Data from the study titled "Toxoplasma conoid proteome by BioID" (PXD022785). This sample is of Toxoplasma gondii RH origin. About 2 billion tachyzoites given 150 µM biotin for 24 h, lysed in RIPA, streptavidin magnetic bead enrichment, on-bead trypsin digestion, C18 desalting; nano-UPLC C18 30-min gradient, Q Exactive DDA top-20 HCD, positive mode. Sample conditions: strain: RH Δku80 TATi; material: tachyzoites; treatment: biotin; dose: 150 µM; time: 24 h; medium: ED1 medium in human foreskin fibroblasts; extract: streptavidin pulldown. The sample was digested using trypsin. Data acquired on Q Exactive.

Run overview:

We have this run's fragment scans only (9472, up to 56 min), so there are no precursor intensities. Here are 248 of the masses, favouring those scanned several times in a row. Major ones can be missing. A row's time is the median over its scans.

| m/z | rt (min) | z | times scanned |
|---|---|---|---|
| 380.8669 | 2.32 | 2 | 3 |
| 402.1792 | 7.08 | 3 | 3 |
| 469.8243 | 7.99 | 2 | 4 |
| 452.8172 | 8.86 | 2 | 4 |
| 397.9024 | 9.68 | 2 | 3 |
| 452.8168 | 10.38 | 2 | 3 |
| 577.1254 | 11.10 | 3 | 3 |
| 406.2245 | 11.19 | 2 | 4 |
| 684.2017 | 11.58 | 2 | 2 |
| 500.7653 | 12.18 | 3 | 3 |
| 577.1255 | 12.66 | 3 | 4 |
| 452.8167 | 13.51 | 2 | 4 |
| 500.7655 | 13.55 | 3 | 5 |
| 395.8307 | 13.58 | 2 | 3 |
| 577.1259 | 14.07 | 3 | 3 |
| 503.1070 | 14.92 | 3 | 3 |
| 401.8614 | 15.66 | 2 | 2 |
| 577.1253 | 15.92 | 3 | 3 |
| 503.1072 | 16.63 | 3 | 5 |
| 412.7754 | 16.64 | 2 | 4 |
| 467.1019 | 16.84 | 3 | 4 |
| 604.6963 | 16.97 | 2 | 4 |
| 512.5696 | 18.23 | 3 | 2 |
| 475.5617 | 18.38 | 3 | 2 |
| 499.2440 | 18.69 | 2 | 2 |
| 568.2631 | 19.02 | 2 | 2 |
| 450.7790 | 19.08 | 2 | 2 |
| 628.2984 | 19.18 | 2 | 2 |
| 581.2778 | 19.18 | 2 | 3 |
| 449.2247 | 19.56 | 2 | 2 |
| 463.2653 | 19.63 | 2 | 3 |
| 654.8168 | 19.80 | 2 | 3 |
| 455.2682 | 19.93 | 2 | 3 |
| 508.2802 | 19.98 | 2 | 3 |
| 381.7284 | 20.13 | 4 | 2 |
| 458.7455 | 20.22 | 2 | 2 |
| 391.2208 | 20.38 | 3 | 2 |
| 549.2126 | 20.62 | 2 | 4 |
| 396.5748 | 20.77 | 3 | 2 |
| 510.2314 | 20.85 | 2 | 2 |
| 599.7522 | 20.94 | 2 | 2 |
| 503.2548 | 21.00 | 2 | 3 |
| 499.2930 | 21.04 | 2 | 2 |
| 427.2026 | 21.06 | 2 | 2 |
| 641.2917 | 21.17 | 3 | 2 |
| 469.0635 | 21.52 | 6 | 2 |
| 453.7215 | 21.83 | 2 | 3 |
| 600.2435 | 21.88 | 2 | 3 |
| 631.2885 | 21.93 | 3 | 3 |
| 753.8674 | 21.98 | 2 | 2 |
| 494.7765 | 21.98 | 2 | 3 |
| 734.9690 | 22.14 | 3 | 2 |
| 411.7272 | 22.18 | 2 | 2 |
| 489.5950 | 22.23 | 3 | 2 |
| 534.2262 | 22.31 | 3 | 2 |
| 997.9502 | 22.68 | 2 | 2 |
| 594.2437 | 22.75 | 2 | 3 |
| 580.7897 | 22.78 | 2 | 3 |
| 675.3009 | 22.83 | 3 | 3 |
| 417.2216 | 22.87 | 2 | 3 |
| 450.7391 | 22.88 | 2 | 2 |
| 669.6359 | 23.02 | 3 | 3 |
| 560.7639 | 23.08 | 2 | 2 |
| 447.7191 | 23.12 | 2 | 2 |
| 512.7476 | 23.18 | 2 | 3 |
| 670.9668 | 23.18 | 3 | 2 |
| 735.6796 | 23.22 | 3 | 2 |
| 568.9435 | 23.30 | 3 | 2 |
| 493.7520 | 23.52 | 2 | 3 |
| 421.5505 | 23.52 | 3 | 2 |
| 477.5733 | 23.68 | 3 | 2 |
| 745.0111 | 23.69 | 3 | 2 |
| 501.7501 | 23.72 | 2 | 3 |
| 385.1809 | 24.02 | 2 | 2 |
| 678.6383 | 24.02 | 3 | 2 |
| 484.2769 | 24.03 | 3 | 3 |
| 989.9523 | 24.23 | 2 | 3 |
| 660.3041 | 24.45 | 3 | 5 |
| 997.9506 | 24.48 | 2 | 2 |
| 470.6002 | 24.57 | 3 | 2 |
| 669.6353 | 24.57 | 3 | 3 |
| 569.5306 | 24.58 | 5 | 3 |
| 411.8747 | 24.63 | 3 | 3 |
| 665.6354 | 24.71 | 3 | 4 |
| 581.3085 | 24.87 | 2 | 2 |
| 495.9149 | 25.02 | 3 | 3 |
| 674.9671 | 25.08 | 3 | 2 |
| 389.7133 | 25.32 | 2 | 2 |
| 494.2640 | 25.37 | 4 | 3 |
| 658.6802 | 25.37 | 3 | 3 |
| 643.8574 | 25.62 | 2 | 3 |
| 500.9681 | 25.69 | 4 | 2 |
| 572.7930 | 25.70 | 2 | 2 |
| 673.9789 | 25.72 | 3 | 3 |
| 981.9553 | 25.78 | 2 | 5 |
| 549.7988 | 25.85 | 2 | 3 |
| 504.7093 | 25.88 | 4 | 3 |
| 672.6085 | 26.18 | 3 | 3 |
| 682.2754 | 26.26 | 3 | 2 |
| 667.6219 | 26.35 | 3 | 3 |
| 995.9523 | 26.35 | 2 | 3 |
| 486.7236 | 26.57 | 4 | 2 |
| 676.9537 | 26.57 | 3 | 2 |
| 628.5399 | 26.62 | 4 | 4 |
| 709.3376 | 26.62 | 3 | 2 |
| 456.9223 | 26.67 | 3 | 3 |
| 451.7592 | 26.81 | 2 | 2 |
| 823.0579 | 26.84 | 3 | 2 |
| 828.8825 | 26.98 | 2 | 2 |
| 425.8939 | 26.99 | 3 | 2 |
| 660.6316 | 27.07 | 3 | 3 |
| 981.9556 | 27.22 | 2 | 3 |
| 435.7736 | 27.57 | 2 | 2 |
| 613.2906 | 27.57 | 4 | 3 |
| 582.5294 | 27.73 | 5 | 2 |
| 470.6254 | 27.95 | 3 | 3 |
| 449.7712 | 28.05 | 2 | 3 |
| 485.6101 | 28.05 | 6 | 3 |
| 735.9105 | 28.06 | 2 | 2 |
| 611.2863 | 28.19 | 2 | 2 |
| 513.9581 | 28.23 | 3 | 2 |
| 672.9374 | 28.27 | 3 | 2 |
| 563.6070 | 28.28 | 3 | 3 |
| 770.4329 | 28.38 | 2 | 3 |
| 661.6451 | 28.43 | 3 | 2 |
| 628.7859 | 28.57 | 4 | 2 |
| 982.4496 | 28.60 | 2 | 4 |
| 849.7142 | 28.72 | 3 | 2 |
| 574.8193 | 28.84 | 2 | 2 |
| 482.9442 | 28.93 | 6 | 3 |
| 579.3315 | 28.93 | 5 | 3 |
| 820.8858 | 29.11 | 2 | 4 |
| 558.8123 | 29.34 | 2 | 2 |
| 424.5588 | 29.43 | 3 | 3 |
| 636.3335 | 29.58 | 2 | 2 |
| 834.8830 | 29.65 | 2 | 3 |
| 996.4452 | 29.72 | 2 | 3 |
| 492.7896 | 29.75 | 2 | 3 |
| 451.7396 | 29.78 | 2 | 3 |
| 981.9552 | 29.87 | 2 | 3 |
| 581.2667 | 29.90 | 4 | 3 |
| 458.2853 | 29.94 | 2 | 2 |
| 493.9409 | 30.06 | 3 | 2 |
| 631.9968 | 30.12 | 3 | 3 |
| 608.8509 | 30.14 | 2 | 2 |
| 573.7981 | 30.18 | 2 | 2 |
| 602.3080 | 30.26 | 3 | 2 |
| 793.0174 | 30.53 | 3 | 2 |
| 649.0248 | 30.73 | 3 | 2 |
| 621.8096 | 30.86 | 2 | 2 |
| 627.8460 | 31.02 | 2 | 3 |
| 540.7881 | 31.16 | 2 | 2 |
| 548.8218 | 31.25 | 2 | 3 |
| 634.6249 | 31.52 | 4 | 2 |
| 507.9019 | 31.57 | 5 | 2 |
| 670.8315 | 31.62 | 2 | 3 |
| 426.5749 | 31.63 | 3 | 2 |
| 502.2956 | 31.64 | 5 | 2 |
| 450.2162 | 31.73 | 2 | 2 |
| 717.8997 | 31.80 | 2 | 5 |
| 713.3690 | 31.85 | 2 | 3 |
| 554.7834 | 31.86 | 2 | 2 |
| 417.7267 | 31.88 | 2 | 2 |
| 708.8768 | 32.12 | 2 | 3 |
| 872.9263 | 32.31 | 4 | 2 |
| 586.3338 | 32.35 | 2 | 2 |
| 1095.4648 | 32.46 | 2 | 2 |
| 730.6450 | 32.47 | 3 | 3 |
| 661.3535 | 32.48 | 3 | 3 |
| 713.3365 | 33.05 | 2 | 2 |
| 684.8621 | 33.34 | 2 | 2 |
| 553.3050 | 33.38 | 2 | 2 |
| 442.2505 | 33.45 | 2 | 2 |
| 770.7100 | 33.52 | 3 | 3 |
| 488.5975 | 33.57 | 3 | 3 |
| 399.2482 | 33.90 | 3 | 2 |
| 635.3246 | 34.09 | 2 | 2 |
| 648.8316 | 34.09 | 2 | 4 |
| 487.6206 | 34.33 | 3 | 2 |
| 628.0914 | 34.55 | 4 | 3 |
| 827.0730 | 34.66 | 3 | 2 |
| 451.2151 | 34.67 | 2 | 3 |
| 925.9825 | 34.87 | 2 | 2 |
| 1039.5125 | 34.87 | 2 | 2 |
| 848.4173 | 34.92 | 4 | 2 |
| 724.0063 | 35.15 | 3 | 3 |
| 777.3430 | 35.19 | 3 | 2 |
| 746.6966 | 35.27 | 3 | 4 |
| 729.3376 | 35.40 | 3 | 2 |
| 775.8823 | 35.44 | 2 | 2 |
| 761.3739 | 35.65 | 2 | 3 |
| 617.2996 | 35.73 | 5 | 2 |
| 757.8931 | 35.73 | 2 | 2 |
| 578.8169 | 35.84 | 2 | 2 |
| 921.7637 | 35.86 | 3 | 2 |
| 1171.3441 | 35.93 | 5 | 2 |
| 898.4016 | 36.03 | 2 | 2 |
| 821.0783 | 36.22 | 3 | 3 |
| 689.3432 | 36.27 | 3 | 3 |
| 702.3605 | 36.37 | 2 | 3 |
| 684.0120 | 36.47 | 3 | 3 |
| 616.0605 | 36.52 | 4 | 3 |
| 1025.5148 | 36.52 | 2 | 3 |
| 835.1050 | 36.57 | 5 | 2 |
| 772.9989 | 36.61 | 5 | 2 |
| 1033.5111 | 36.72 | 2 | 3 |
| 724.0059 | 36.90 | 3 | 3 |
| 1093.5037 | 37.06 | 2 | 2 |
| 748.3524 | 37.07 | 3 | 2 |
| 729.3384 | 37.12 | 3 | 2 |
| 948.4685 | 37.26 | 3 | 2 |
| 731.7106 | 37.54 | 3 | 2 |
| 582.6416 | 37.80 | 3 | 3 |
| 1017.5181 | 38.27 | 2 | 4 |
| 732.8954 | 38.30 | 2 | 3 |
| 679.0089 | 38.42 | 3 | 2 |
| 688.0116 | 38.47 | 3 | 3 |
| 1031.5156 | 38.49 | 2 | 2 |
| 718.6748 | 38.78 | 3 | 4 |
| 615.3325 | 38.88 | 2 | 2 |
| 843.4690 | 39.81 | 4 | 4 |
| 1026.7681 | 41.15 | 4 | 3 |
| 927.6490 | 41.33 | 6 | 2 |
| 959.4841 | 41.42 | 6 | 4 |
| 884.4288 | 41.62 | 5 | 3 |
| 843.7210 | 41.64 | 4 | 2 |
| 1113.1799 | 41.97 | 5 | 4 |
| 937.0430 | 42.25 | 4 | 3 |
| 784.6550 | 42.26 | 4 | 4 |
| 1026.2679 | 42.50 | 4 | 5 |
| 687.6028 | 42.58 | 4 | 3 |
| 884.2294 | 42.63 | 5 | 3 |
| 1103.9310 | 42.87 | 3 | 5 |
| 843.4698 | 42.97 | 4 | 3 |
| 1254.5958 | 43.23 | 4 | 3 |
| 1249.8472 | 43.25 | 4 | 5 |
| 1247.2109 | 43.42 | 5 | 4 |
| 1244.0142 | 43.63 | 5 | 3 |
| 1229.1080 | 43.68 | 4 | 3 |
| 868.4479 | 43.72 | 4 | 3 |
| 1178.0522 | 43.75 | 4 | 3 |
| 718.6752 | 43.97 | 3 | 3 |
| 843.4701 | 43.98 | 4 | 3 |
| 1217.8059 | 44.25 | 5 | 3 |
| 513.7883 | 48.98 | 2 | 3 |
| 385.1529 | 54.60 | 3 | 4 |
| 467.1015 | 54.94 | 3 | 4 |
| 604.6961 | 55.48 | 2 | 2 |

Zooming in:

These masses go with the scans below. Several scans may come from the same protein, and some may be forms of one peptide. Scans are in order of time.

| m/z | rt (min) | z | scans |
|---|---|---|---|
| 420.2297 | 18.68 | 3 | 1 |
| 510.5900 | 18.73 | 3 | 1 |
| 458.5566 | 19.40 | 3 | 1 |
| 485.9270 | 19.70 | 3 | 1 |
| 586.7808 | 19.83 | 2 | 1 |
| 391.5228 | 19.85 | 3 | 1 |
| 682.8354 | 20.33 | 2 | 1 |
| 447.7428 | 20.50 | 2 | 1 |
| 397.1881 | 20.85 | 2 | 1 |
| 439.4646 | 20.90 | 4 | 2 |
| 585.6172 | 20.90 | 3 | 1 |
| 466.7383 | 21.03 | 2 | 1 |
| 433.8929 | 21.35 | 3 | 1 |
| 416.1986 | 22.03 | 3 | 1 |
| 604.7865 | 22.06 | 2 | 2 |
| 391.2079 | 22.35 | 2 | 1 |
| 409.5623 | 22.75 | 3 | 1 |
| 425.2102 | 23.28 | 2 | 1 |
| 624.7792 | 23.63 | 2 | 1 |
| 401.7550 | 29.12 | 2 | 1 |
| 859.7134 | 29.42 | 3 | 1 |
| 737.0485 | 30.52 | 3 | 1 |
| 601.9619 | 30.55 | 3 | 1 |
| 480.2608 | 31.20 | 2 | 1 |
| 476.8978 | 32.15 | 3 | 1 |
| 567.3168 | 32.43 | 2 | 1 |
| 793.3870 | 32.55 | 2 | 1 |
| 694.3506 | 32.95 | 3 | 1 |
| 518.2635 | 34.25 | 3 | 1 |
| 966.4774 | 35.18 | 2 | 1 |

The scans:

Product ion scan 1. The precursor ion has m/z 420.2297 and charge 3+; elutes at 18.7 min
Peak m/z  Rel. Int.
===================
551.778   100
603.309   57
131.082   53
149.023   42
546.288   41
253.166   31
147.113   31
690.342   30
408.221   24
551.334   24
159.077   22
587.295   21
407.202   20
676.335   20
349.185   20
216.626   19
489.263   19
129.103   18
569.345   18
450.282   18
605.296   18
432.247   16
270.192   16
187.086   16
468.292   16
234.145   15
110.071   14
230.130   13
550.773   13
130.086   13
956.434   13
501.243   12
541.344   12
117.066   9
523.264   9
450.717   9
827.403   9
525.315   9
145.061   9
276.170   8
Best hit: LRPTTSGGGPTSK
Est. probability: 0.99
Protein: Uncharacterized protein (TGRH88_073800, A0A7J6K410)
Fragment ions:
mz,ion
117.066,int(SG-CO)
129.103,y1-H2O
130.086,y1-NH3
145.061,int(SG)
147.113,y1
216.626,y4²⁺
234.145,y2
253.166,b2-NH3
270.192,b2
276.170,b5-H2O²⁺
432.247,y4
450.282,b4-H2O
468.292,b4
489.263,y5
541.344,a5
546.288,y6
551.334,b5-H2O
569.345,b5
603.309,y7
690.342,y8

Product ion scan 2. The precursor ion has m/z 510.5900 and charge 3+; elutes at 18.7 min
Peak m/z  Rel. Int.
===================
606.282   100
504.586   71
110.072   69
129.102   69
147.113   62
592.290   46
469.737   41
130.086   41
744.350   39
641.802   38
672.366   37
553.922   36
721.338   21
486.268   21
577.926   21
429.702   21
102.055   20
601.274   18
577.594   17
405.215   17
Best hit: RISEVSHETGDATK
Est. probability: 0.99
Protein: Uncharacterized protein (TGRH88_073800, A0A7J6K410)
Fragment ions:
mz,ion
102.055,imm E
110.072,imm H
129.102,y1-H2O
130.086,y1-NH3
147.113,y1
405.215,b7²⁺
429.702,y8²⁺
469.737,b8²⁺
486.268,b4
504.586,p-H2O³⁺
592.290,y6
606.282,b11²⁺
641.802,b12²⁺
672.366,b6
721.338,y7

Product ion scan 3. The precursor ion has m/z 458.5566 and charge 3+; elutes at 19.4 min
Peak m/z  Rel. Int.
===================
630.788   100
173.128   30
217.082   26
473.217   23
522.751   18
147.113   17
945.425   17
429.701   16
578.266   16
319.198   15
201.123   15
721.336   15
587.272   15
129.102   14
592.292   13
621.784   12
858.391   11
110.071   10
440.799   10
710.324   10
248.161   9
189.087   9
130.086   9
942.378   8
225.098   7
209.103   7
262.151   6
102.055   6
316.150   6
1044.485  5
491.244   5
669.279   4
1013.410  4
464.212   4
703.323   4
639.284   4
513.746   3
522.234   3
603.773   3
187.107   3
Relative to scan 2, the neutral mass is about 156.10 Da lighter. Shared peaks include scan 2's y1, y6, y7 and y8²⁺.
Best hit: ISEVSHETGDATK
Est. probability: 0.99
Protein: Uncharacterized protein (TGRH88_073800, A0A7J6K410)
Fragment ions:
mz,ion
102.055,imm E
110.071,imm H
129.102,y1-H2O
130.086,y1-NH3
147.113,y1
173.128,a2
187.107,int(VS)
189.087,int(SE-CO)
201.123,b2
209.103,y4-NH3²⁺
217.082,int(SE)
225.098,int(SH)
248.161,y2
316.150,int(SEV)
319.198,y3
429.701,y8²⁺
464.212,y9-H2O²⁺
473.217,y9²⁺
491.244,y5
513.746,y10-H2O²⁺
522.751,y10²⁺
578.266,y11-H2O²⁺
587.272,y11²⁺
592.292,y6
621.784,y12-H2O²⁺
630.788,y12²⁺
703.323,y7-H2O
721.336,y7
858.391,y8
945.425,y9

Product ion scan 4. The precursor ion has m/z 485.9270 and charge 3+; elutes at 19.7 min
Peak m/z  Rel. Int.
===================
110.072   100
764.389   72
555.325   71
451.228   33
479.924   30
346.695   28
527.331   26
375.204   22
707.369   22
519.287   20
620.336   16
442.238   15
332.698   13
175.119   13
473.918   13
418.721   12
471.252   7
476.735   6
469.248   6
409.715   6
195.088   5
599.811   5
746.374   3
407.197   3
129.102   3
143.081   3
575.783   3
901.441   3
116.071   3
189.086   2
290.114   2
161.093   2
Best hit: RTPSLHGSTGSSIR
Est. probability: 0.99
Protein: Uncharacterized protein (TGRH88_073800, A0A7J6K410)
Fragment ions:
mz,ion
110.072,imm H
161.093,int(ST-CO)
175.119,y1
189.086,int(ST)
195.088,int(HG)
346.695,b6²⁺
375.204,b7²⁺
409.715,b8-H2O²⁺
418.721,b8²⁺
442.238,b4
451.228,y9²⁺
469.248,b9²⁺
479.924,p-H2O³⁺
519.287,y5
527.331,a5
555.325,b5
575.783,b12-H2O²⁺
599.811,y12²⁺
620.336,y6
707.369,y7
746.374,y8-H2O
764.389,y8
901.441,y9

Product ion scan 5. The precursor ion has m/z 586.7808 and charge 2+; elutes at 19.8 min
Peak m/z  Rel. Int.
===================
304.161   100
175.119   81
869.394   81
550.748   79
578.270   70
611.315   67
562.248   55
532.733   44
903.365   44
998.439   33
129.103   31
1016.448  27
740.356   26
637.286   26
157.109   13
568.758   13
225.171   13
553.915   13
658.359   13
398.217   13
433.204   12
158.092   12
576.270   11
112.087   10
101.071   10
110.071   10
Best hit: RLPEDEEER
Est. probability: 0.99
Protein: Eukaryotic translation initiation factor 3 subunit L (BN1205_020700, B9PFX5)
Fragment ions:
mz,ion
112.087,imm R-NH3
157.109,y1-H2O
158.092,y1-NH3
175.119,y1
304.161,y2
433.204,y3
562.248,y4
578.270,p-NH3²⁺
611.315,b5
740.356,b6
869.394,b7
903.365,y7
998.439,b8
1016.448,y8

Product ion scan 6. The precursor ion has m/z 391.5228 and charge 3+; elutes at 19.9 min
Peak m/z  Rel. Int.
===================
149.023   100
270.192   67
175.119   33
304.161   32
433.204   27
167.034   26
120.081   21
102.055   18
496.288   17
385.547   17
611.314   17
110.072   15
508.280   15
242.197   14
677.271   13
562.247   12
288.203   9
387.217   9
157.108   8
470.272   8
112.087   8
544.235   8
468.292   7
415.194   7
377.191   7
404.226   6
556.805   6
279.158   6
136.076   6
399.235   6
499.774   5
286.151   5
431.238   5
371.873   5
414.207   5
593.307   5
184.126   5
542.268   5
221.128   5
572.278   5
Same neutral mass as scan 5, at another charge and at about the same time. Shared peaks include scan 5's b5, y1, y2, y3 and y4.
Best hit: RLPEDEEER
Est. probability: 0.99
Protein: Eukaryotic translation initiation factor 3 subunit L (BN1205_020700, B9PFX5)
Fragment ions:
mz,ion
102.055,imm E
112.087,imm R-NH3
157.108,y1-H2O
175.119,y1
184.126,b3²⁺
242.197,a2
270.192,b2
286.151,y2-H2O
304.161,y2
415.194,y3-H2O
433.204,y3
468.292,a4
496.288,b4
544.235,y4-H2O
562.247,y4
593.307,b5-H2O
611.314,b5
677.271,y5

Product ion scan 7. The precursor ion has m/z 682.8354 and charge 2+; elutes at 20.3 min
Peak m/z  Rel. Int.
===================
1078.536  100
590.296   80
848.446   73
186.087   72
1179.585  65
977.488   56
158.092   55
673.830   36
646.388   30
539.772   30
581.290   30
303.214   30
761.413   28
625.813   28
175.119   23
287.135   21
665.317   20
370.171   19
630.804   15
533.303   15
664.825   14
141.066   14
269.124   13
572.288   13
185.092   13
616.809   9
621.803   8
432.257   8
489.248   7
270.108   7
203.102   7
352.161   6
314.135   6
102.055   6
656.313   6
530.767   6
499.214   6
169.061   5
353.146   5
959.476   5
Best hit: NATTESDLTEKR
Est. probability: 0.99
Protein: 60S ribosomal protein L3, putative (BN1205_068250, B9PMX8)
Fragment ions:
mz,ion
102.055,imm E
158.092,a2
169.061,b2-NH3
175.119,y1
185.092,int(TT-H2O)
186.087,b2
203.102,int(TT)
269.124,b3-H2O
270.108,b3-NH3
287.135,b3
303.214,y2
370.171,b4-H2O
432.257,y3
489.248,y8²⁺
499.214,b5-H2O
530.767,y9-H2O²⁺
533.303,y4
539.772,y9²⁺
581.290,y10-H2O²⁺
590.296,y10²⁺
616.809,y11-H2O²⁺
625.813,y11²⁺
646.388,y5
673.830,p-H2O²⁺
761.413,y6
848.446,y7
959.476,y8-H2O
977.488,y8
1078.536,y9
1179.585,y10

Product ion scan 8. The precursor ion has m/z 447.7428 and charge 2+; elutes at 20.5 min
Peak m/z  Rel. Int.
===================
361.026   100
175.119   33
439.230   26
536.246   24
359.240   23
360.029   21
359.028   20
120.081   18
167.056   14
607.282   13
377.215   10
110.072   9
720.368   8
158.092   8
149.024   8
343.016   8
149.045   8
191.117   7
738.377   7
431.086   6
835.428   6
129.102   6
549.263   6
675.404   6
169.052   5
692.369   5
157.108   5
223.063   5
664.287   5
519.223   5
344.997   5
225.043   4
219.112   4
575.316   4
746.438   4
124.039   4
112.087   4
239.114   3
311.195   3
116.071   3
Best hit: RYTDAIR
Est. probability: 0.98
Protein: Eukaryotic translation initiation factor 3 subunit L (BN1205_020700, B9PFX5)
Fragment ions:
mz,ion
112.087,imm R-NH3
157.108,y1-H2O
158.092,y1-NH3
175.119,y1
359.240,y3
439.230,p-NH3²⁺
519.223,b4-NH3
536.246,b4
575.316,y5
607.282,b5
692.369,a6
720.368,b6
738.377,y6

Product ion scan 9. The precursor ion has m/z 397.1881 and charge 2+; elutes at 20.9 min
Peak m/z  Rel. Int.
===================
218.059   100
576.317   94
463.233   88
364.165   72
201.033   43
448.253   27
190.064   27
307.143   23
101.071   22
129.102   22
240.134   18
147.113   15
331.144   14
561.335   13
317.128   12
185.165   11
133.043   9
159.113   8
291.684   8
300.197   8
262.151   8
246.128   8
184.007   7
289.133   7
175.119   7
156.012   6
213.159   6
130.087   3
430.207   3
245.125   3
Best hit: GC(cam)IVGC(cam)K
Est. probability: 0.99
Protein: 60S ribosomal protein L3, putative (BN1205_068250, B9PMX8)
Fragment ions:
mz,ion
129.102,y1-H2O
130.087,y1-NH3
133.043,imm C(cam)
147.113,y1
185.165,int(IV-CO)
190.064,a2
213.159,int(IV)
218.059,b2
289.133,y2-H2O
307.143,y2
317.128,int(VGC(cam))
331.144,b3
364.165,y3
463.233,y4
576.317,y5

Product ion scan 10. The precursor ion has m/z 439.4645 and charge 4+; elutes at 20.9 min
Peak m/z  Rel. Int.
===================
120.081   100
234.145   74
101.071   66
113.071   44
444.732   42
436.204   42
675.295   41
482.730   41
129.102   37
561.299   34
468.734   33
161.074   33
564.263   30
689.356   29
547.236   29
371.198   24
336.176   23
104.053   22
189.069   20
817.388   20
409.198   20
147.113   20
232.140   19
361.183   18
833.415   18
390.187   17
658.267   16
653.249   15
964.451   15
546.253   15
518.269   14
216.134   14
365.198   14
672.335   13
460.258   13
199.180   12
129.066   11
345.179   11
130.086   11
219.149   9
Best hit: KKQDEGMFVQQSDSK
Est. probability: 0.99
Protein: Ribosomal protein RPL6 (TGVEG_313390, A0A125YZB5)
Fragment ions:
mz,ion
101.071,imm Q
104.053,imm M
120.081,imm F
129.102,b2²⁺
130.086,y1-NH3
147.113,y1
161.074,int(GM-CO)
189.069,int(GM)
216.134,y2-H2O
234.145,y2
409.198,b7²⁺
436.204,y4
482.730,b8²⁺
546.253,y5-H2O
547.236,y5-NH3
564.263,y5
675.295,y6-NH3
817.388,b7
964.451,b8

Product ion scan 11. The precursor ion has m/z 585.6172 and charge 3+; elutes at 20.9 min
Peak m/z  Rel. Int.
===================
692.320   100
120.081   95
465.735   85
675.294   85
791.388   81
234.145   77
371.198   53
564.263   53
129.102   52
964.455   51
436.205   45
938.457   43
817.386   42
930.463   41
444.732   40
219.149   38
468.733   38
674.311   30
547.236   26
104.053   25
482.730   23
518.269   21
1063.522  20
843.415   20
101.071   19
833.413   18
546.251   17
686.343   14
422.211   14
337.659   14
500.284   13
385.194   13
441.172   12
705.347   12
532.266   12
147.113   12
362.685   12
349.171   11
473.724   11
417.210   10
The same neutral mass as scan 10, in a different charge state and at about the same time. The peaks in common include scan 10's b2²⁺, b7, b8, b8²⁺, y1, y2, y4 and y5.
Best hit: KKQDEGMFVQQSDSK
Est. probability: 0.99
Protein: Ribosomal protein RPL6 (TGVEG_313390, A0A125YZB5)
Fragment ions:
mz,ion
101.071,imm Q
104.053,imm M
120.081,imm F
129.102,b2²⁺
147.113,y1
234.145,y2
337.659,y6-H2O²⁺
349.171,y3
436.205,y4
473.724,b8-H2O²⁺
482.730,b8²⁺
500.284,b4
532.266,b9²⁺
546.251,y5-H2O
547.236,y5-NH3
564.263,y5
674.311,y6-H2O
675.294,y6-NH3
686.343,b6
692.320,y6
791.388,y7
817.386,b7
938.457,y8
964.455,b8
1063.522,b9

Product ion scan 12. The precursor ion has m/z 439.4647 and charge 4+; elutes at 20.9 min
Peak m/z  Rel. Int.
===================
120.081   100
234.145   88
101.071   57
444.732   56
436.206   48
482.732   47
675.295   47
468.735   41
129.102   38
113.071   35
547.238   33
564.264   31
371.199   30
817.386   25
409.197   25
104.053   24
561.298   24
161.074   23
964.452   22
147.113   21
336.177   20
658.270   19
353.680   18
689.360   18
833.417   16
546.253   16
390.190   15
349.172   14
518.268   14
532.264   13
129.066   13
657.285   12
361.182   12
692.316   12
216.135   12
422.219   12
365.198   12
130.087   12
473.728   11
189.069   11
The same neutral mass as scan 11, at another charge and at about the same time. Shared peaks include scan 11's b8²⁺, b9²⁺, y1, y2, y3, y4, y5 and y6.
Best hit: KKQDEGMFVQQSDSK
Est. probability: 0.99
Protein: Ribosomal protein RPL6 (TGVEG_313390, A0A125YZB5)
Fragment ions:
mz,ion
101.071,imm Q
104.053,imm M
120.081,imm F
129.102,b2²⁺
130.087,y1-NH3
147.113,y1
161.074,int(GM-CO)
189.069,int(GM)
216.135,y2-H2O
234.145,y2
349.172,y3
409.197,b7²⁺
436.206,y4
473.728,b8-H2O²⁺
482.732,b8²⁺
532.264,b9²⁺
546.253,y5-H2O
547.238,y5-NH3
564.264,y5
675.295,y6-NH3
692.316,y6
817.386,b7
964.452,b8

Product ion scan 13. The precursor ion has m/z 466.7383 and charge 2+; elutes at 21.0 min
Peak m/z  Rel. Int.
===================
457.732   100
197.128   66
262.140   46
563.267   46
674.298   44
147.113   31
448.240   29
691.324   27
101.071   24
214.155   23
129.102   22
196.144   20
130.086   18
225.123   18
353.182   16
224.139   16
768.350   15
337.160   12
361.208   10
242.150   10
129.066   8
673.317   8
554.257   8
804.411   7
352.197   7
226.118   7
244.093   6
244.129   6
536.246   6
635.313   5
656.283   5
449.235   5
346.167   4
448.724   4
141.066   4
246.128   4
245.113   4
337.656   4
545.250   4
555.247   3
Best hit: QLQDSVDK
Est. probability: 0.99
Protein: Ribosomal protein RPL6 (TGVEG_313390, A0A125YZB5)
Fragment ions:
mz,ion
101.071,a1
129.102,y1-H2O
130.086,y1-NH3
147.113,y1
214.155,a2
224.139,b2-H2O
225.123,b2-NH3
242.150,b2
244.093,int(QD)
244.129,y2-H2O
245.113,y2-NH3
262.140,y2
337.160,y6-H2O²⁺
337.656,y6-NH3²⁺
346.167,y6²⁺
352.197,b3-H2O
353.182,b3-NH3
361.208,y3
448.240,y4
457.732,p-H2O²⁺
554.257,b5-H2O
563.267,y5
673.317,y6-H2O
674.298,y6-NH3
691.324,y6
768.350,b7-H2O
804.411,y7

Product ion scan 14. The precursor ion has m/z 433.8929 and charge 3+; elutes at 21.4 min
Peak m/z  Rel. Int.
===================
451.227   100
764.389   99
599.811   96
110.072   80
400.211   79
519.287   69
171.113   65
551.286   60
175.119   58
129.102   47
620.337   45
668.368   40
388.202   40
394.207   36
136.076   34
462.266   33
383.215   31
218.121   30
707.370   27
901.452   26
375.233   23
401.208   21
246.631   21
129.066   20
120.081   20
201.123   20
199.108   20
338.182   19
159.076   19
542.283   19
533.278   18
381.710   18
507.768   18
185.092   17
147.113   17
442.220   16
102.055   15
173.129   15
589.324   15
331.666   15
Relative to scan 4, the neutral mass is about 156.10 Da lighter. The peaks in common include scan 4's y1, y5, y6, y7, y8, y9, y9²⁺ and y12²⁺.
Best hit: TPSLHGSTGSSIR
Est. probability: 0.99
Protein: Uncharacterized protein (TGRH88_073800, A0A7J6K410)
Fragment ions:
mz,ion
110.072,imm H
159.076,int(TG)
171.113,a2
173.129,int(SL-CO)
175.119,y1
185.092,int(PS)
199.108,b2
201.123,int(SL)
331.666,b7-H2O²⁺
338.182,int(SLH)
375.233,y3
400.211,y12³⁺
442.220,y9-H2O²⁺
451.227,y9²⁺
462.266,y4
507.768,y10²⁺
519.287,y5
542.283,y11-H2O²⁺
551.286,y11²⁺
599.811,y12²⁺
620.337,y6
707.370,y7
764.389,y8
901.452,y9

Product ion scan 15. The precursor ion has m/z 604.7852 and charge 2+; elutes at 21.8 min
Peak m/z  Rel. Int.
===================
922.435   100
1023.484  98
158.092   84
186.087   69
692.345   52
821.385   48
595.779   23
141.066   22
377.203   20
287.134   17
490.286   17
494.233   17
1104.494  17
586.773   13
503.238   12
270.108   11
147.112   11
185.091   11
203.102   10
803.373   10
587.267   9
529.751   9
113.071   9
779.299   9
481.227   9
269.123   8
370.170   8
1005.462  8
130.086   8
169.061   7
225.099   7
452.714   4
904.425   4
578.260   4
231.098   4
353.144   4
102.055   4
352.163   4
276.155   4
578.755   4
Against scan 7, this peptide measures about 156.10 Da lighter. Shared peaks include scan 7's b2 and b3. Moved by the same mass: scan 7's y2 to 147.112 (y1 here), y3 to 276.155 (y2 here), y4 to 377.203 (y3 here), y5 to 490.286 (y4 here), y7 to 692.345 (y6 here).
Best hit: NATTESDLTEK
Est. probability: 0.99
Protein: 60S ribosomal protein L3, putative (BN1205_068250, B9PMX8)
Fragment ions:
mz,ion
102.055,imm E
130.086,y1-NH3
147.112,y1
158.092,a2
169.061,b2-NH3
185.091,int(TT-H2O)
186.087,b2
203.102,int(TT)
231.098,int(TE)
269.123,b3-H2O
270.108,b3-NH3
276.155,y2
287.134,b3
370.170,b4-H2O
377.203,y3
452.714,y8-H2O²⁺
490.286,y4
503.238,y9-H2O²⁺
595.779,p-H2O²⁺
692.345,y6
803.373,y7-H2O
821.385,y7
904.425,y8-H2O
922.435,y8
1023.484,y9

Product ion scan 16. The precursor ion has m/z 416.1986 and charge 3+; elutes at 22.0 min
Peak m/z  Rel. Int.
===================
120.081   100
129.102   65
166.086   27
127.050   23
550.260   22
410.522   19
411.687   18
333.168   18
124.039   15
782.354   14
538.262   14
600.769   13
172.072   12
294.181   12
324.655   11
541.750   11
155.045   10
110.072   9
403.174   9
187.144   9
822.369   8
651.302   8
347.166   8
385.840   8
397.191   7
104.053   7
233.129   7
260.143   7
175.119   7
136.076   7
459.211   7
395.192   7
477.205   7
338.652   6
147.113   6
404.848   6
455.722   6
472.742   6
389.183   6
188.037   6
Best hit: GNMRPHEMKF
Est. probability: 0.99
Protein: Ribosomal protein RPL6 (TGVEG_313390, A0A125YZB5)
Fragment ions:
mz,ion
104.053,imm M
110.072,imm H
120.081,imm F
155.045,b2-NH3
166.086,y1
172.072,b2
260.143,int(MK)
294.181,y2
338.652,b6-NH3²⁺
347.166,b6²⁺
389.183,int(EMK)
397.191,y9³⁺
403.174,b7-NH3²⁺
410.522,p-NH3³⁺
411.687,b7²⁺
459.211,b4
472.742,y7²⁺
477.205,b8²⁺
538.262,y8²⁺
822.369,b7

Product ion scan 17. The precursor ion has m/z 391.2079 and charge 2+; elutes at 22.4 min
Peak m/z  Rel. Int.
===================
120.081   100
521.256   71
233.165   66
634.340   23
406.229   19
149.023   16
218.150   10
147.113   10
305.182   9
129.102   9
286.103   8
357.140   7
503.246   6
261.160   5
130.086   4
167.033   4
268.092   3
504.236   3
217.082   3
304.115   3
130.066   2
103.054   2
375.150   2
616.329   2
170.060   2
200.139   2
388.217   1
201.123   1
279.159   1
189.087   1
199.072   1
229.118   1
Best hit: FIDTSAK
Est. probability: 0.99
Protein: 60S ribosomal protein L3, putative (BN1205_068250, B9PMX8)
Fragment ions:
mz,ion
120.081,imm F
129.102,y1-H2O
130.086,y1-NH3
147.113,y1
189.087,int(TS)
199.072,int(DT-H2O)
200.139,y2-H2O
201.123,y2-NH3
217.082,int(DT)
218.150,y2
229.118,int(ID)
233.165,a2
261.160,b2
286.103,int(DTS-H2O)
304.115,int(DTS)
305.182,y3
375.150,int(DTSA)
388.217,y4-H2O
406.229,y4
503.246,y5-H2O
521.256,y5
616.329,y6-H2O
634.340,y6

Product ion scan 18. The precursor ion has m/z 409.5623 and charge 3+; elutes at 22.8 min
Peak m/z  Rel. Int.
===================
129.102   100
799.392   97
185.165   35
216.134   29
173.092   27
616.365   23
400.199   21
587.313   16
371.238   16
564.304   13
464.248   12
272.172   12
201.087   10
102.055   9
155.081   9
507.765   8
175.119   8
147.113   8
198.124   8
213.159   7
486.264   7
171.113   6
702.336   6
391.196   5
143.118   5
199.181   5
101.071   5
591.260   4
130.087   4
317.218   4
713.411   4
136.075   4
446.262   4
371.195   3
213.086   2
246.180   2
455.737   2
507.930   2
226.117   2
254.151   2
Best hit: VLSKPDTDVPR
Est. probability: 0.99
Protein: Uncharacterized protein (TGRH88_073800, A0A7J6K410)
Fragment ions:
mz,ion
175.119,y1
185.165,a2
198.124,int(SK-H2O)
213.086,int(PD)
213.159,b2
216.134,int(SK)
272.172,y2
371.238,y3
391.196,y7-H2O²⁺
400.199,y7²⁺
455.737,y8-NH3²⁺
464.248,y8²⁺
486.264,y4
507.765,y9²⁺
564.304,y10²⁺
587.313,y5
702.336,y6
799.392,y7

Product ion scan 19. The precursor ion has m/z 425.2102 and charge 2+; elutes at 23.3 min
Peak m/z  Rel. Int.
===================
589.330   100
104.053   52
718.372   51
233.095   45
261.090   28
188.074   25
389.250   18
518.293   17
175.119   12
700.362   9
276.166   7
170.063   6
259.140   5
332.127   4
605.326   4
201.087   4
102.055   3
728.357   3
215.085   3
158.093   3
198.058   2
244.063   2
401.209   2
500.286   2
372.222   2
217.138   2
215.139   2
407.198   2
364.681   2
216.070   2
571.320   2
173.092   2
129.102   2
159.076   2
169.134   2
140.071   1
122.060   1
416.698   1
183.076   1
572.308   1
Best hit: MEAELTR
Est. probability: 0.99
Protein: 60S ribosomal protein L3, putative (BN1205_068250, B9PMX8)
Fragment ions:
mz,ion
102.055,imm E
104.053,imm M
158.093,y1-NH3
173.092,int(EA-CO)
175.119,y1
183.076,int(EA-H2O)
201.087,int(EA)
215.139,int(LT)
233.095,a2
259.140,y2-NH3
261.090,b2
276.166,y2
332.127,b3
372.222,y3-NH3
389.250,y3
416.698,p-NH3²⁺
500.286,y4-H2O
518.293,y4
571.320,y5-H2O
572.308,y5-NH3
589.330,y5
700.362,y6-H2O
718.372,y6

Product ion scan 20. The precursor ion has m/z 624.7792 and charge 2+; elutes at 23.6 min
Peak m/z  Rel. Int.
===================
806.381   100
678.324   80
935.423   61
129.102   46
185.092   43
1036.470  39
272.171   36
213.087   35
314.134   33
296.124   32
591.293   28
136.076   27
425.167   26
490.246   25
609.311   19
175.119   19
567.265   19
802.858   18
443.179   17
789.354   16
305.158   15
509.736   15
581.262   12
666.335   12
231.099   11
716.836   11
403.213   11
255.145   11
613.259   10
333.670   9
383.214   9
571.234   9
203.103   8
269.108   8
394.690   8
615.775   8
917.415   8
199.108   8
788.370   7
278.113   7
Best hit: DPTEQSTSMPR
Est. probability: 0.99
Protein: Uncharacterized protein (TGRH88_073800, A0A7J6K410)
Fragment ions:
mz,ion
175.119,y1
185.092,a2
199.108,int(PT)
203.103,int(TE-CO)
213.087,b2
231.099,int(TE)
255.145,y2-NH3
272.171,y2
296.124,b3-H2O
314.134,b3
394.690,y7-H2O²⁺
403.213,y3
425.167,b4-H2O
443.179,b4
490.246,y4
509.736,y9-H2O²⁺
567.265,y10²⁺
571.234,b5
591.293,y5
615.775,p-H2O²⁺
678.324,y6
788.370,y7-H2O
789.354,y7-NH3
806.381,y7
917.415,y8-H2O
935.423,y8
1036.470,y9

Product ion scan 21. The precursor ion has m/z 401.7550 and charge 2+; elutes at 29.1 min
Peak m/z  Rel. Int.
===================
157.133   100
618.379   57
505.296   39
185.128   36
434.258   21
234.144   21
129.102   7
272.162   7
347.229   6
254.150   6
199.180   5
Best hit: ALLASLSK
Est. probability: 0.99
Protein: Ribosomal protein RPL6 (TGVEG_313390, A0A125YZB5)
Fragment ions:
mz,ion
129.102,y1-H2O
157.133,a2
185.128,b2
234.144,y2
254.150,int(LAS-H2O)
272.162,int(LAS)
347.229,y3
434.258,y4
505.296,y5
618.379,y6

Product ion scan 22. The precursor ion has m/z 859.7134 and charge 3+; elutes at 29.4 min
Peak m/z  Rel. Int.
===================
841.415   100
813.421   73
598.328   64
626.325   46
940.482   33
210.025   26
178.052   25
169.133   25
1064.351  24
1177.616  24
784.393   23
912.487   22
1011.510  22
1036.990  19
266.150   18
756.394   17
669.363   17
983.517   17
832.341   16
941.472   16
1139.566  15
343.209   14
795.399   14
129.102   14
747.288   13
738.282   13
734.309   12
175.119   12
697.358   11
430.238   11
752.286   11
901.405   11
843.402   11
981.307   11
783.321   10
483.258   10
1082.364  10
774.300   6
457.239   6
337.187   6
Best hit: no confident match

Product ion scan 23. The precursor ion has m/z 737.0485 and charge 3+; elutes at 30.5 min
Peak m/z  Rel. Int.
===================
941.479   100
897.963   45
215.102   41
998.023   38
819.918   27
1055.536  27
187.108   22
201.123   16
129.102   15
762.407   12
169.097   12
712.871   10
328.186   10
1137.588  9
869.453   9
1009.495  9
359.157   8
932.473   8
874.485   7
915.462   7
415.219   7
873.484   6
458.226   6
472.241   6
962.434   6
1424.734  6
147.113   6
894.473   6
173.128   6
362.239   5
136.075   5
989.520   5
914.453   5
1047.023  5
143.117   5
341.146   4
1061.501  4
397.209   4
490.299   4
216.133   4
Best hit: VDISGVDVSSIKDEQFGASKK
Est. probability: 0.99
Protein: Ribosomal protein RPL6 (TGVEG_313390, A0A125YZB5)
Fragment ions:
mz,ion
129.102,y1-H2O
147.113,y1
173.128,int(IS-CO)
187.108,a2
201.123,int(IS)
215.102,b2
216.133,int(SK)
328.186,b3
359.157,int(SGVD)
362.239,y3
397.209,b4-H2O
415.219,b4
472.241,b5
490.299,y5
712.871,y13²⁺
762.407,y14²⁺
819.918,y15²⁺
869.453,y16²⁺
894.473,y8
897.963,y17²⁺
932.473,y18-H2O²⁺
941.479,y18²⁺
998.023,y19²⁺
1009.495,y9
1047.023,y20-NH3²⁺
1055.536,y20²⁺
1137.588,y10
1424.734,y13

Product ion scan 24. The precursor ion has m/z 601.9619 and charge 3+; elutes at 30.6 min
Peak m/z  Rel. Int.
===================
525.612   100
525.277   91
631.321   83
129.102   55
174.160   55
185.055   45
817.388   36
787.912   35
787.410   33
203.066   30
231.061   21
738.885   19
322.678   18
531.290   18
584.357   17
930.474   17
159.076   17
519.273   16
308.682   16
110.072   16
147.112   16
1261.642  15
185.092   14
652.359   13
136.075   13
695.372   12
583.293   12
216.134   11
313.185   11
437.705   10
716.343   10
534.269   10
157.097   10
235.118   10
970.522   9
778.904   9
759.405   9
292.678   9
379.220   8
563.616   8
Best hit: DDPSKPPHLTAFMGYK
Est. probability: 0.99
Protein: 60S ribosomal protein L3, putative (BN1205_068250, B9PMX8)
Fragment ions:
mz,ion
110.072,imm H
129.102,y1-H2O
136.075,imm Y
147.112,y1
203.066,a2
231.061,b2
313.185,int(PSK)
437.705,b8²⁺
525.277,y14³⁺
525.612,y14³⁺+i
534.269,y9²⁺
563.616,y15³⁺
631.321,y11²⁺
695.372,y12²⁺
716.343,y6
738.885,y13²⁺
778.904,y14-NH3²⁺
787.410,y14²⁺
787.912,y14²⁺+i
817.388,y7
930.474,y8
1261.642,y11

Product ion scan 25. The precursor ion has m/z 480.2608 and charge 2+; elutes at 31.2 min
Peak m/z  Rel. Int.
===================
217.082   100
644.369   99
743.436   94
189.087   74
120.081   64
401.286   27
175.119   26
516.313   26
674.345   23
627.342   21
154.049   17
Best hit: SEVQDLLR
Est. probability: 0.99
Protein: Eukaryotic translation initiation factor 3 subunit L (BN1205_020700, B9PFX5)
Fragment ions:
mz,ion
175.119,y1
189.087,a2
217.082,b2
401.286,y3
516.313,y4
627.342,y5-NH3
644.369,y5
743.436,y6

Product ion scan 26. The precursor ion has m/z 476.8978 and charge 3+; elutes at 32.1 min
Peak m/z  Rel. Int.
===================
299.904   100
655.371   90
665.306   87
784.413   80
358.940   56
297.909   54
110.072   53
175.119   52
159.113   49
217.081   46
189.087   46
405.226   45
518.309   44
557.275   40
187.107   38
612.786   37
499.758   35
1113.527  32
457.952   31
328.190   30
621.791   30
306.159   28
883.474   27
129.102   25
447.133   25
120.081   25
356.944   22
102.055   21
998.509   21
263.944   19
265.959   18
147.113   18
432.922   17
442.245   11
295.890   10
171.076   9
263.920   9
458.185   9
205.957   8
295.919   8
Best hit: VSEDDVEHLVMR
Est. probability: 0.99
Protein: PCI domain-containing protein (BN1205_040520, B6KP08)
Fragment ions:
mz,ion
102.055,imm E
110.072,imm H
159.113,a2
175.119,y1
187.107,b2
189.087,int(SE-CO)
217.081,int(SE)
306.159,y2
328.190,y5²⁺
405.226,y3
442.245,y7²⁺
447.133,int(SEDD)
499.758,y8²⁺
518.309,y4
557.275,y9²⁺
612.786,y10-H2O²⁺
621.791,y10²⁺
655.371,y5
665.306,y11²⁺
784.413,y6
883.474,y7
998.509,y8
1113.527,y9

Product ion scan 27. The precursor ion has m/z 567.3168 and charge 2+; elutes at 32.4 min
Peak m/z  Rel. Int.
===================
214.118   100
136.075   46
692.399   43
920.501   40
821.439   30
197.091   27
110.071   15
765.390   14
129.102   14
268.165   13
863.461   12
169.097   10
Best hit: VNVESTLMLK
Est. probability: 0.90
Protein: Uncharacterized protein (TGRH88_073800, A0A7J6K410)
Fragment ions:
mz,ion
129.102,y1-H2O
197.091,b2-NH3
214.118,b2
692.399,y6
821.439,y7
920.501,y8

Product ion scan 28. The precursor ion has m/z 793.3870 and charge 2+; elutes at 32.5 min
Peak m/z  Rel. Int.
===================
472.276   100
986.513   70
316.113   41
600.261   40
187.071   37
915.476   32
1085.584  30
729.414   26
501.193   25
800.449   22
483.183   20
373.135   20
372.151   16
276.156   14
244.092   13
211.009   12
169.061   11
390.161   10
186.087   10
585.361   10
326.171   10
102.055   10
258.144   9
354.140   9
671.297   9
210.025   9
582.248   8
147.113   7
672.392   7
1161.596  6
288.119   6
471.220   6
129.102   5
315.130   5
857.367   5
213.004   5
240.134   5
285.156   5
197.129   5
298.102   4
Best hit: (ac)-SGEGQVADAGSLPVEK
Est. probability: 0.99
Protein: Eukaryotic translation initiation factor 3 subunit L (BN1205_020700, B9PFX5)
Fragment ions:
mz,ion
102.055,a1
129.102,y1-H2O
147.113,y1
169.061,b2-H2O
186.087,int(GQ)
187.071,b2
197.129,int(PV)
244.092,int(GEG)
258.144,y2-H2O
276.156,y2
285.156,int(GQV)
288.119,a3
298.102,b3-H2O
315.130,int(EGQ)
316.113,b3
326.171,int(PVE)
372.151,int(GEGQ)
373.135,b4
472.276,y4
483.183,b5-H2O
501.193,b5
582.248,b6-H2O
585.361,y5
600.261,b6
671.297,b7
672.392,y6
729.414,y7
800.449,y8
857.367,b9
915.476,y9
986.513,y10
1085.584,y11

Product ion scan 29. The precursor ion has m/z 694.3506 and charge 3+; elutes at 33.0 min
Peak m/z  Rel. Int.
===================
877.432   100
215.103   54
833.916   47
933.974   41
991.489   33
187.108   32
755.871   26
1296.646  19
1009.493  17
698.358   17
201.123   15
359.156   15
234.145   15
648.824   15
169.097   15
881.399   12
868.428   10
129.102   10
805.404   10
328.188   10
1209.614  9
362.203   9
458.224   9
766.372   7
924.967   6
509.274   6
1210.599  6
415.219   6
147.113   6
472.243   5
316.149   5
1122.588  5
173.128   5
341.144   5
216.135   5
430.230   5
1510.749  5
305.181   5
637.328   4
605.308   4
Against scan 23, the neutral mass is about 128.09 Da lighter. The peaks in common include scan 23's b2, b3, b4, b5 and y1. Shifted by that mass: that scan's y3 to 234.145 (y2 here), y5 to 362.203 (y4 here), y8 to 766.372 (y7 here), y9 to 881.399 (y8 here), y10 to 1009.493 (y9 here).
Best hit: VDISGVDVSSIKDEQFGASK
Est. probability: 0.99
Protein: Ribosomal protein RPL6 (TGVEG_313390, A0A125YZB5)
Fragment ions:
mz,ion
129.102,y1-H2O
147.113,y1
173.128,int(IS-CO)
187.108,a2
201.123,int(IS)
215.103,b2
216.135,y2-H2O
234.145,y2
305.181,y3
316.149,int(DIS)
328.188,b3
359.156,int(SGVD)
362.203,y4
415.219,b4
472.243,b5
509.274,y5
605.308,y11²⁺
637.328,y6
648.824,y12²⁺
698.358,y13²⁺
755.871,y14²⁺
766.372,y7
805.404,y15²⁺
833.916,y16²⁺
868.428,y17-H2O²⁺
877.432,y17²⁺
881.399,y8
924.967,y18-H2O²⁺
933.974,y18²⁺
991.489,y19²⁺
1009.493,y9
1122.588,y10
1209.614,y11
1296.646,y12
1510.749,y14

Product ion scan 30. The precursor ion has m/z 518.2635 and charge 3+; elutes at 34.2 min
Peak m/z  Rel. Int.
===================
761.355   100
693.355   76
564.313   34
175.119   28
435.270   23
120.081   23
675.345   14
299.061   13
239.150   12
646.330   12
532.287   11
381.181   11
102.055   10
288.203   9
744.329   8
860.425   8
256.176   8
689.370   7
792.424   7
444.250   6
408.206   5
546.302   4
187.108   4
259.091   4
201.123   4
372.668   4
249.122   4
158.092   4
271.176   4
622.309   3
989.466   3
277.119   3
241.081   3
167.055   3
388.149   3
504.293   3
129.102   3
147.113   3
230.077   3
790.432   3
Best hit: VRFENDVEEFLR
Est. probability: 0.99
Protein: Eukaryotic translation initiation factor 3 subunit L (BN1205_020700, B9PFX5)
Fragment ions:
mz,ion
102.055,imm E
120.081,b2-NH3²⁺
158.092,y1-NH3
175.119,y1
230.077,int(ND)
239.150,b2-NH3
241.081,int(EE-H2O)
249.122,int(FE-CO)
256.176,b2
259.091,int(EE)
271.176,y2-NH3
277.119,int(FE)
288.203,y2
372.668,b6-NH3²⁺
381.181,b6²⁺
435.270,y3
504.293,a4
532.287,b4
546.302,y4-H2O
564.313,y4
646.330,b5
675.345,y5-H2O
693.355,y5
744.329,b6-NH3
761.355,b6
792.424,y6
860.425,b7
989.466,b8

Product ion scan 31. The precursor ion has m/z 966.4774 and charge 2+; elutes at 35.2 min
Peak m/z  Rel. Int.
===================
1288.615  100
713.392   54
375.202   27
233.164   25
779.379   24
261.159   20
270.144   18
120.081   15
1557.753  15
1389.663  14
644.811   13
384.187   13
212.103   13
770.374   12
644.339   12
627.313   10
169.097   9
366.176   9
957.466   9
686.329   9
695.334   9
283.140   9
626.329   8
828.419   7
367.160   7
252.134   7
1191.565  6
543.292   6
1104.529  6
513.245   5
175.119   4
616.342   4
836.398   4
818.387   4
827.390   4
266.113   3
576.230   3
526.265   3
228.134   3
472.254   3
Best hit: FINPATPSFEDPQALER
Est. probability: 0.99
Protein: Eukaryotic translation initiation factor 3 subunit L (BN1205_020700, B9PFX5)
Fragment ions:
mz,ion
120.081,imm F
169.097,int(PA)
175.119,y1
212.103,int(NP)
228.134,int(IN)
233.164,a2
252.134,int(PAT-H2O)
261.159,b2
270.144,int(PAT)
283.140,int(NPA)
375.202,b3
384.187,int(NPAT)
472.254,b4
526.265,b5-NH3
543.292,b5
576.230,int(PSFED)
616.342,y5
626.329,b6-H2O
627.313,b6-NH3
644.339,b6
644.811,y11²⁺
686.329,y12-H2O²⁺
695.334,y12²⁺
713.392,y6
770.374,y14-H2O²⁺
779.379,y14²⁺
827.390,y15-H2O²⁺
828.419,b8
836.398,y15²⁺
957.466,y8
1104.529,b10
1191.565,y10
1288.615,y11
1389.663,y12
1557.753,y14

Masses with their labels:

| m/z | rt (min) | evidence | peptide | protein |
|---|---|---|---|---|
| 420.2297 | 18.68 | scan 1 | LRPTTSGGGPTSK | Uncharacterized protein (A0A7J6K410) |
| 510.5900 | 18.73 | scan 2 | RISEVSHETGDATK | Uncharacterized protein (A0A7J6K410) |
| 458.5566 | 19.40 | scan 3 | ISEVSHETGDATK | Uncharacterized protein (A0A7J6K410) |
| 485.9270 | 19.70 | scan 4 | RTPSLHGSTGSSIR | Uncharacterized protein (A0A7J6K410) |
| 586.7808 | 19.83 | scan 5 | RLPEDEEER | Eukaryotic translation initiation factor 3 subunit L (B9PFX5) |
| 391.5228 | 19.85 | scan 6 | RLPEDEEER | Eukaryotic translation initiation factor 3 subunit L (B9PFX5) |
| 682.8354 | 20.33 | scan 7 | NATTESDLTEKR | 60S ribosomal protein L3, putative (B9PMX8) |
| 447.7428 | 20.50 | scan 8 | RYTDAIR | Eukaryotic translation initiation factor 3 subunit L (B9PFX5) |
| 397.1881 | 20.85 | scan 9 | GC(cam)IVGC(cam)K | 60S ribosomal protein L3, putative (B9PMX8) |
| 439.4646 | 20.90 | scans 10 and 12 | KKQDEGMFVQQSDSK | Ribosomal protein RPL6 (A0A125YZB5) |
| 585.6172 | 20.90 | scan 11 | KKQDEGMFVQQSDSK | Ribosomal protein RPL6 (A0A125YZB5) |
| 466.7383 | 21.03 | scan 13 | QLQDSVDK | Ribosomal protein RPL6 (A0A125YZB5) |
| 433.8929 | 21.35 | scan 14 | TPSLHGSTGSSIR | Uncharacterized protein (A0A7J6K410) |
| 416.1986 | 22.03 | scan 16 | GNMRPHEMKF | Ribosomal protein RPL6 (A0A125YZB5) |
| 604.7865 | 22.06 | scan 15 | NATTESDLTEK | 60S ribosomal protein L3, putative (B9PMX8) |
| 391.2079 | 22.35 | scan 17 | FIDTSAK | 60S ribosomal protein L3, putative (B9PMX8) |
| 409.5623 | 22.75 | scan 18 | VLSKPDTDVPR | Uncharacterized protein (A0A7J6K410) |
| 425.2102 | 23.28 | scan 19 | MEAELTR | 60S ribosomal protein L3, putative (B9PMX8) |
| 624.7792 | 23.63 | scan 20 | DPTEQSTSMPR | Uncharacterized protein (A0A7J6K410) |
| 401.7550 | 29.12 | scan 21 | ALLASLSK | Ribosomal protein RPL6 (A0A125YZB5) |
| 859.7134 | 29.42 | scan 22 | unknown | - |
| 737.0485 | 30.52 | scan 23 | VDISGVDVSSIKDEQFGASKK | Ribosomal protein RPL6 (A0A125YZB5) |
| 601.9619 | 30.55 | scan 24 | DDPSKPPHLTAFMGYK | 60S ribosomal protein L3, putative (B9PMX8) |
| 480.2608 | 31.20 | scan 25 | SEVQDLLR | Eukaryotic translation initiation factor 3 subunit L (B9PFX5) |
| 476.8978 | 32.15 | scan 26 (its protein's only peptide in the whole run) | VSEDDVEHLVMR | PCI domain-containing protein (B6KP08) (rests on one peptide) |
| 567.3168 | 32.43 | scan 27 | VNVESTLMLK | Uncharacterized protein (A0A7J6K410) |
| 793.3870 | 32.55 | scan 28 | (ac)-SGEGQVADAGSLPVEK | Eukaryotic translation initiation factor 3 subunit L (B9PFX5) |
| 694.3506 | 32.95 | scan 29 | VDISGVDVSSIKDEQFGASK | Ribosomal protein RPL6 (A0A125YZB5) |
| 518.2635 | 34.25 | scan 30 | VRFENDVEEFLR | Eukaryotic translation initiation factor 3 subunit L (B9PFX5) |
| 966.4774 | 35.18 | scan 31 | FINPATPSFEDPQALER | Eukaryotic translation initiation factor 3 subunit L (B9PFX5) |

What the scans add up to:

- Scans 1, 2, 3, 4, 14, 18, 20 and 27: 8 peptides of Uncharacterized protein (TGRH88_073800, A0A7J6K410). These scans cover residues 87-100, 117-129, 239-252, 336-345, 397-407 and 433-443 of its 3887 residues.
- Scans 5, 6, 8, 25, 28, 30 and 31: 6 peptides of Eukaryotic translation initiation factor 3 subunit L (BN1205_020700, B9PFX5). These scans cover residues 2-17, 68-79, 220-228, 258-265, 344-350 and 436-452 of its 639 residues.
- Scans 7, 9, 15, 17, 19 and 24: 6 peptides of 60S ribosomal protein L3, putative (BN1205_068250, B9PMX8). These scans cover residues 35-50, 143-149, 292-303, 325-331 and 357-363 of its 389 residues.
- Scans 10, 11, 12, 13, 16, 21, 23 and 29: 6 peptides of Ribosomal protein RPL6 (TGVEG_313390, A0A125YZB5). These scans cover residues 187-207, 217-231, 242-257 and 273-282 of its 282 residues.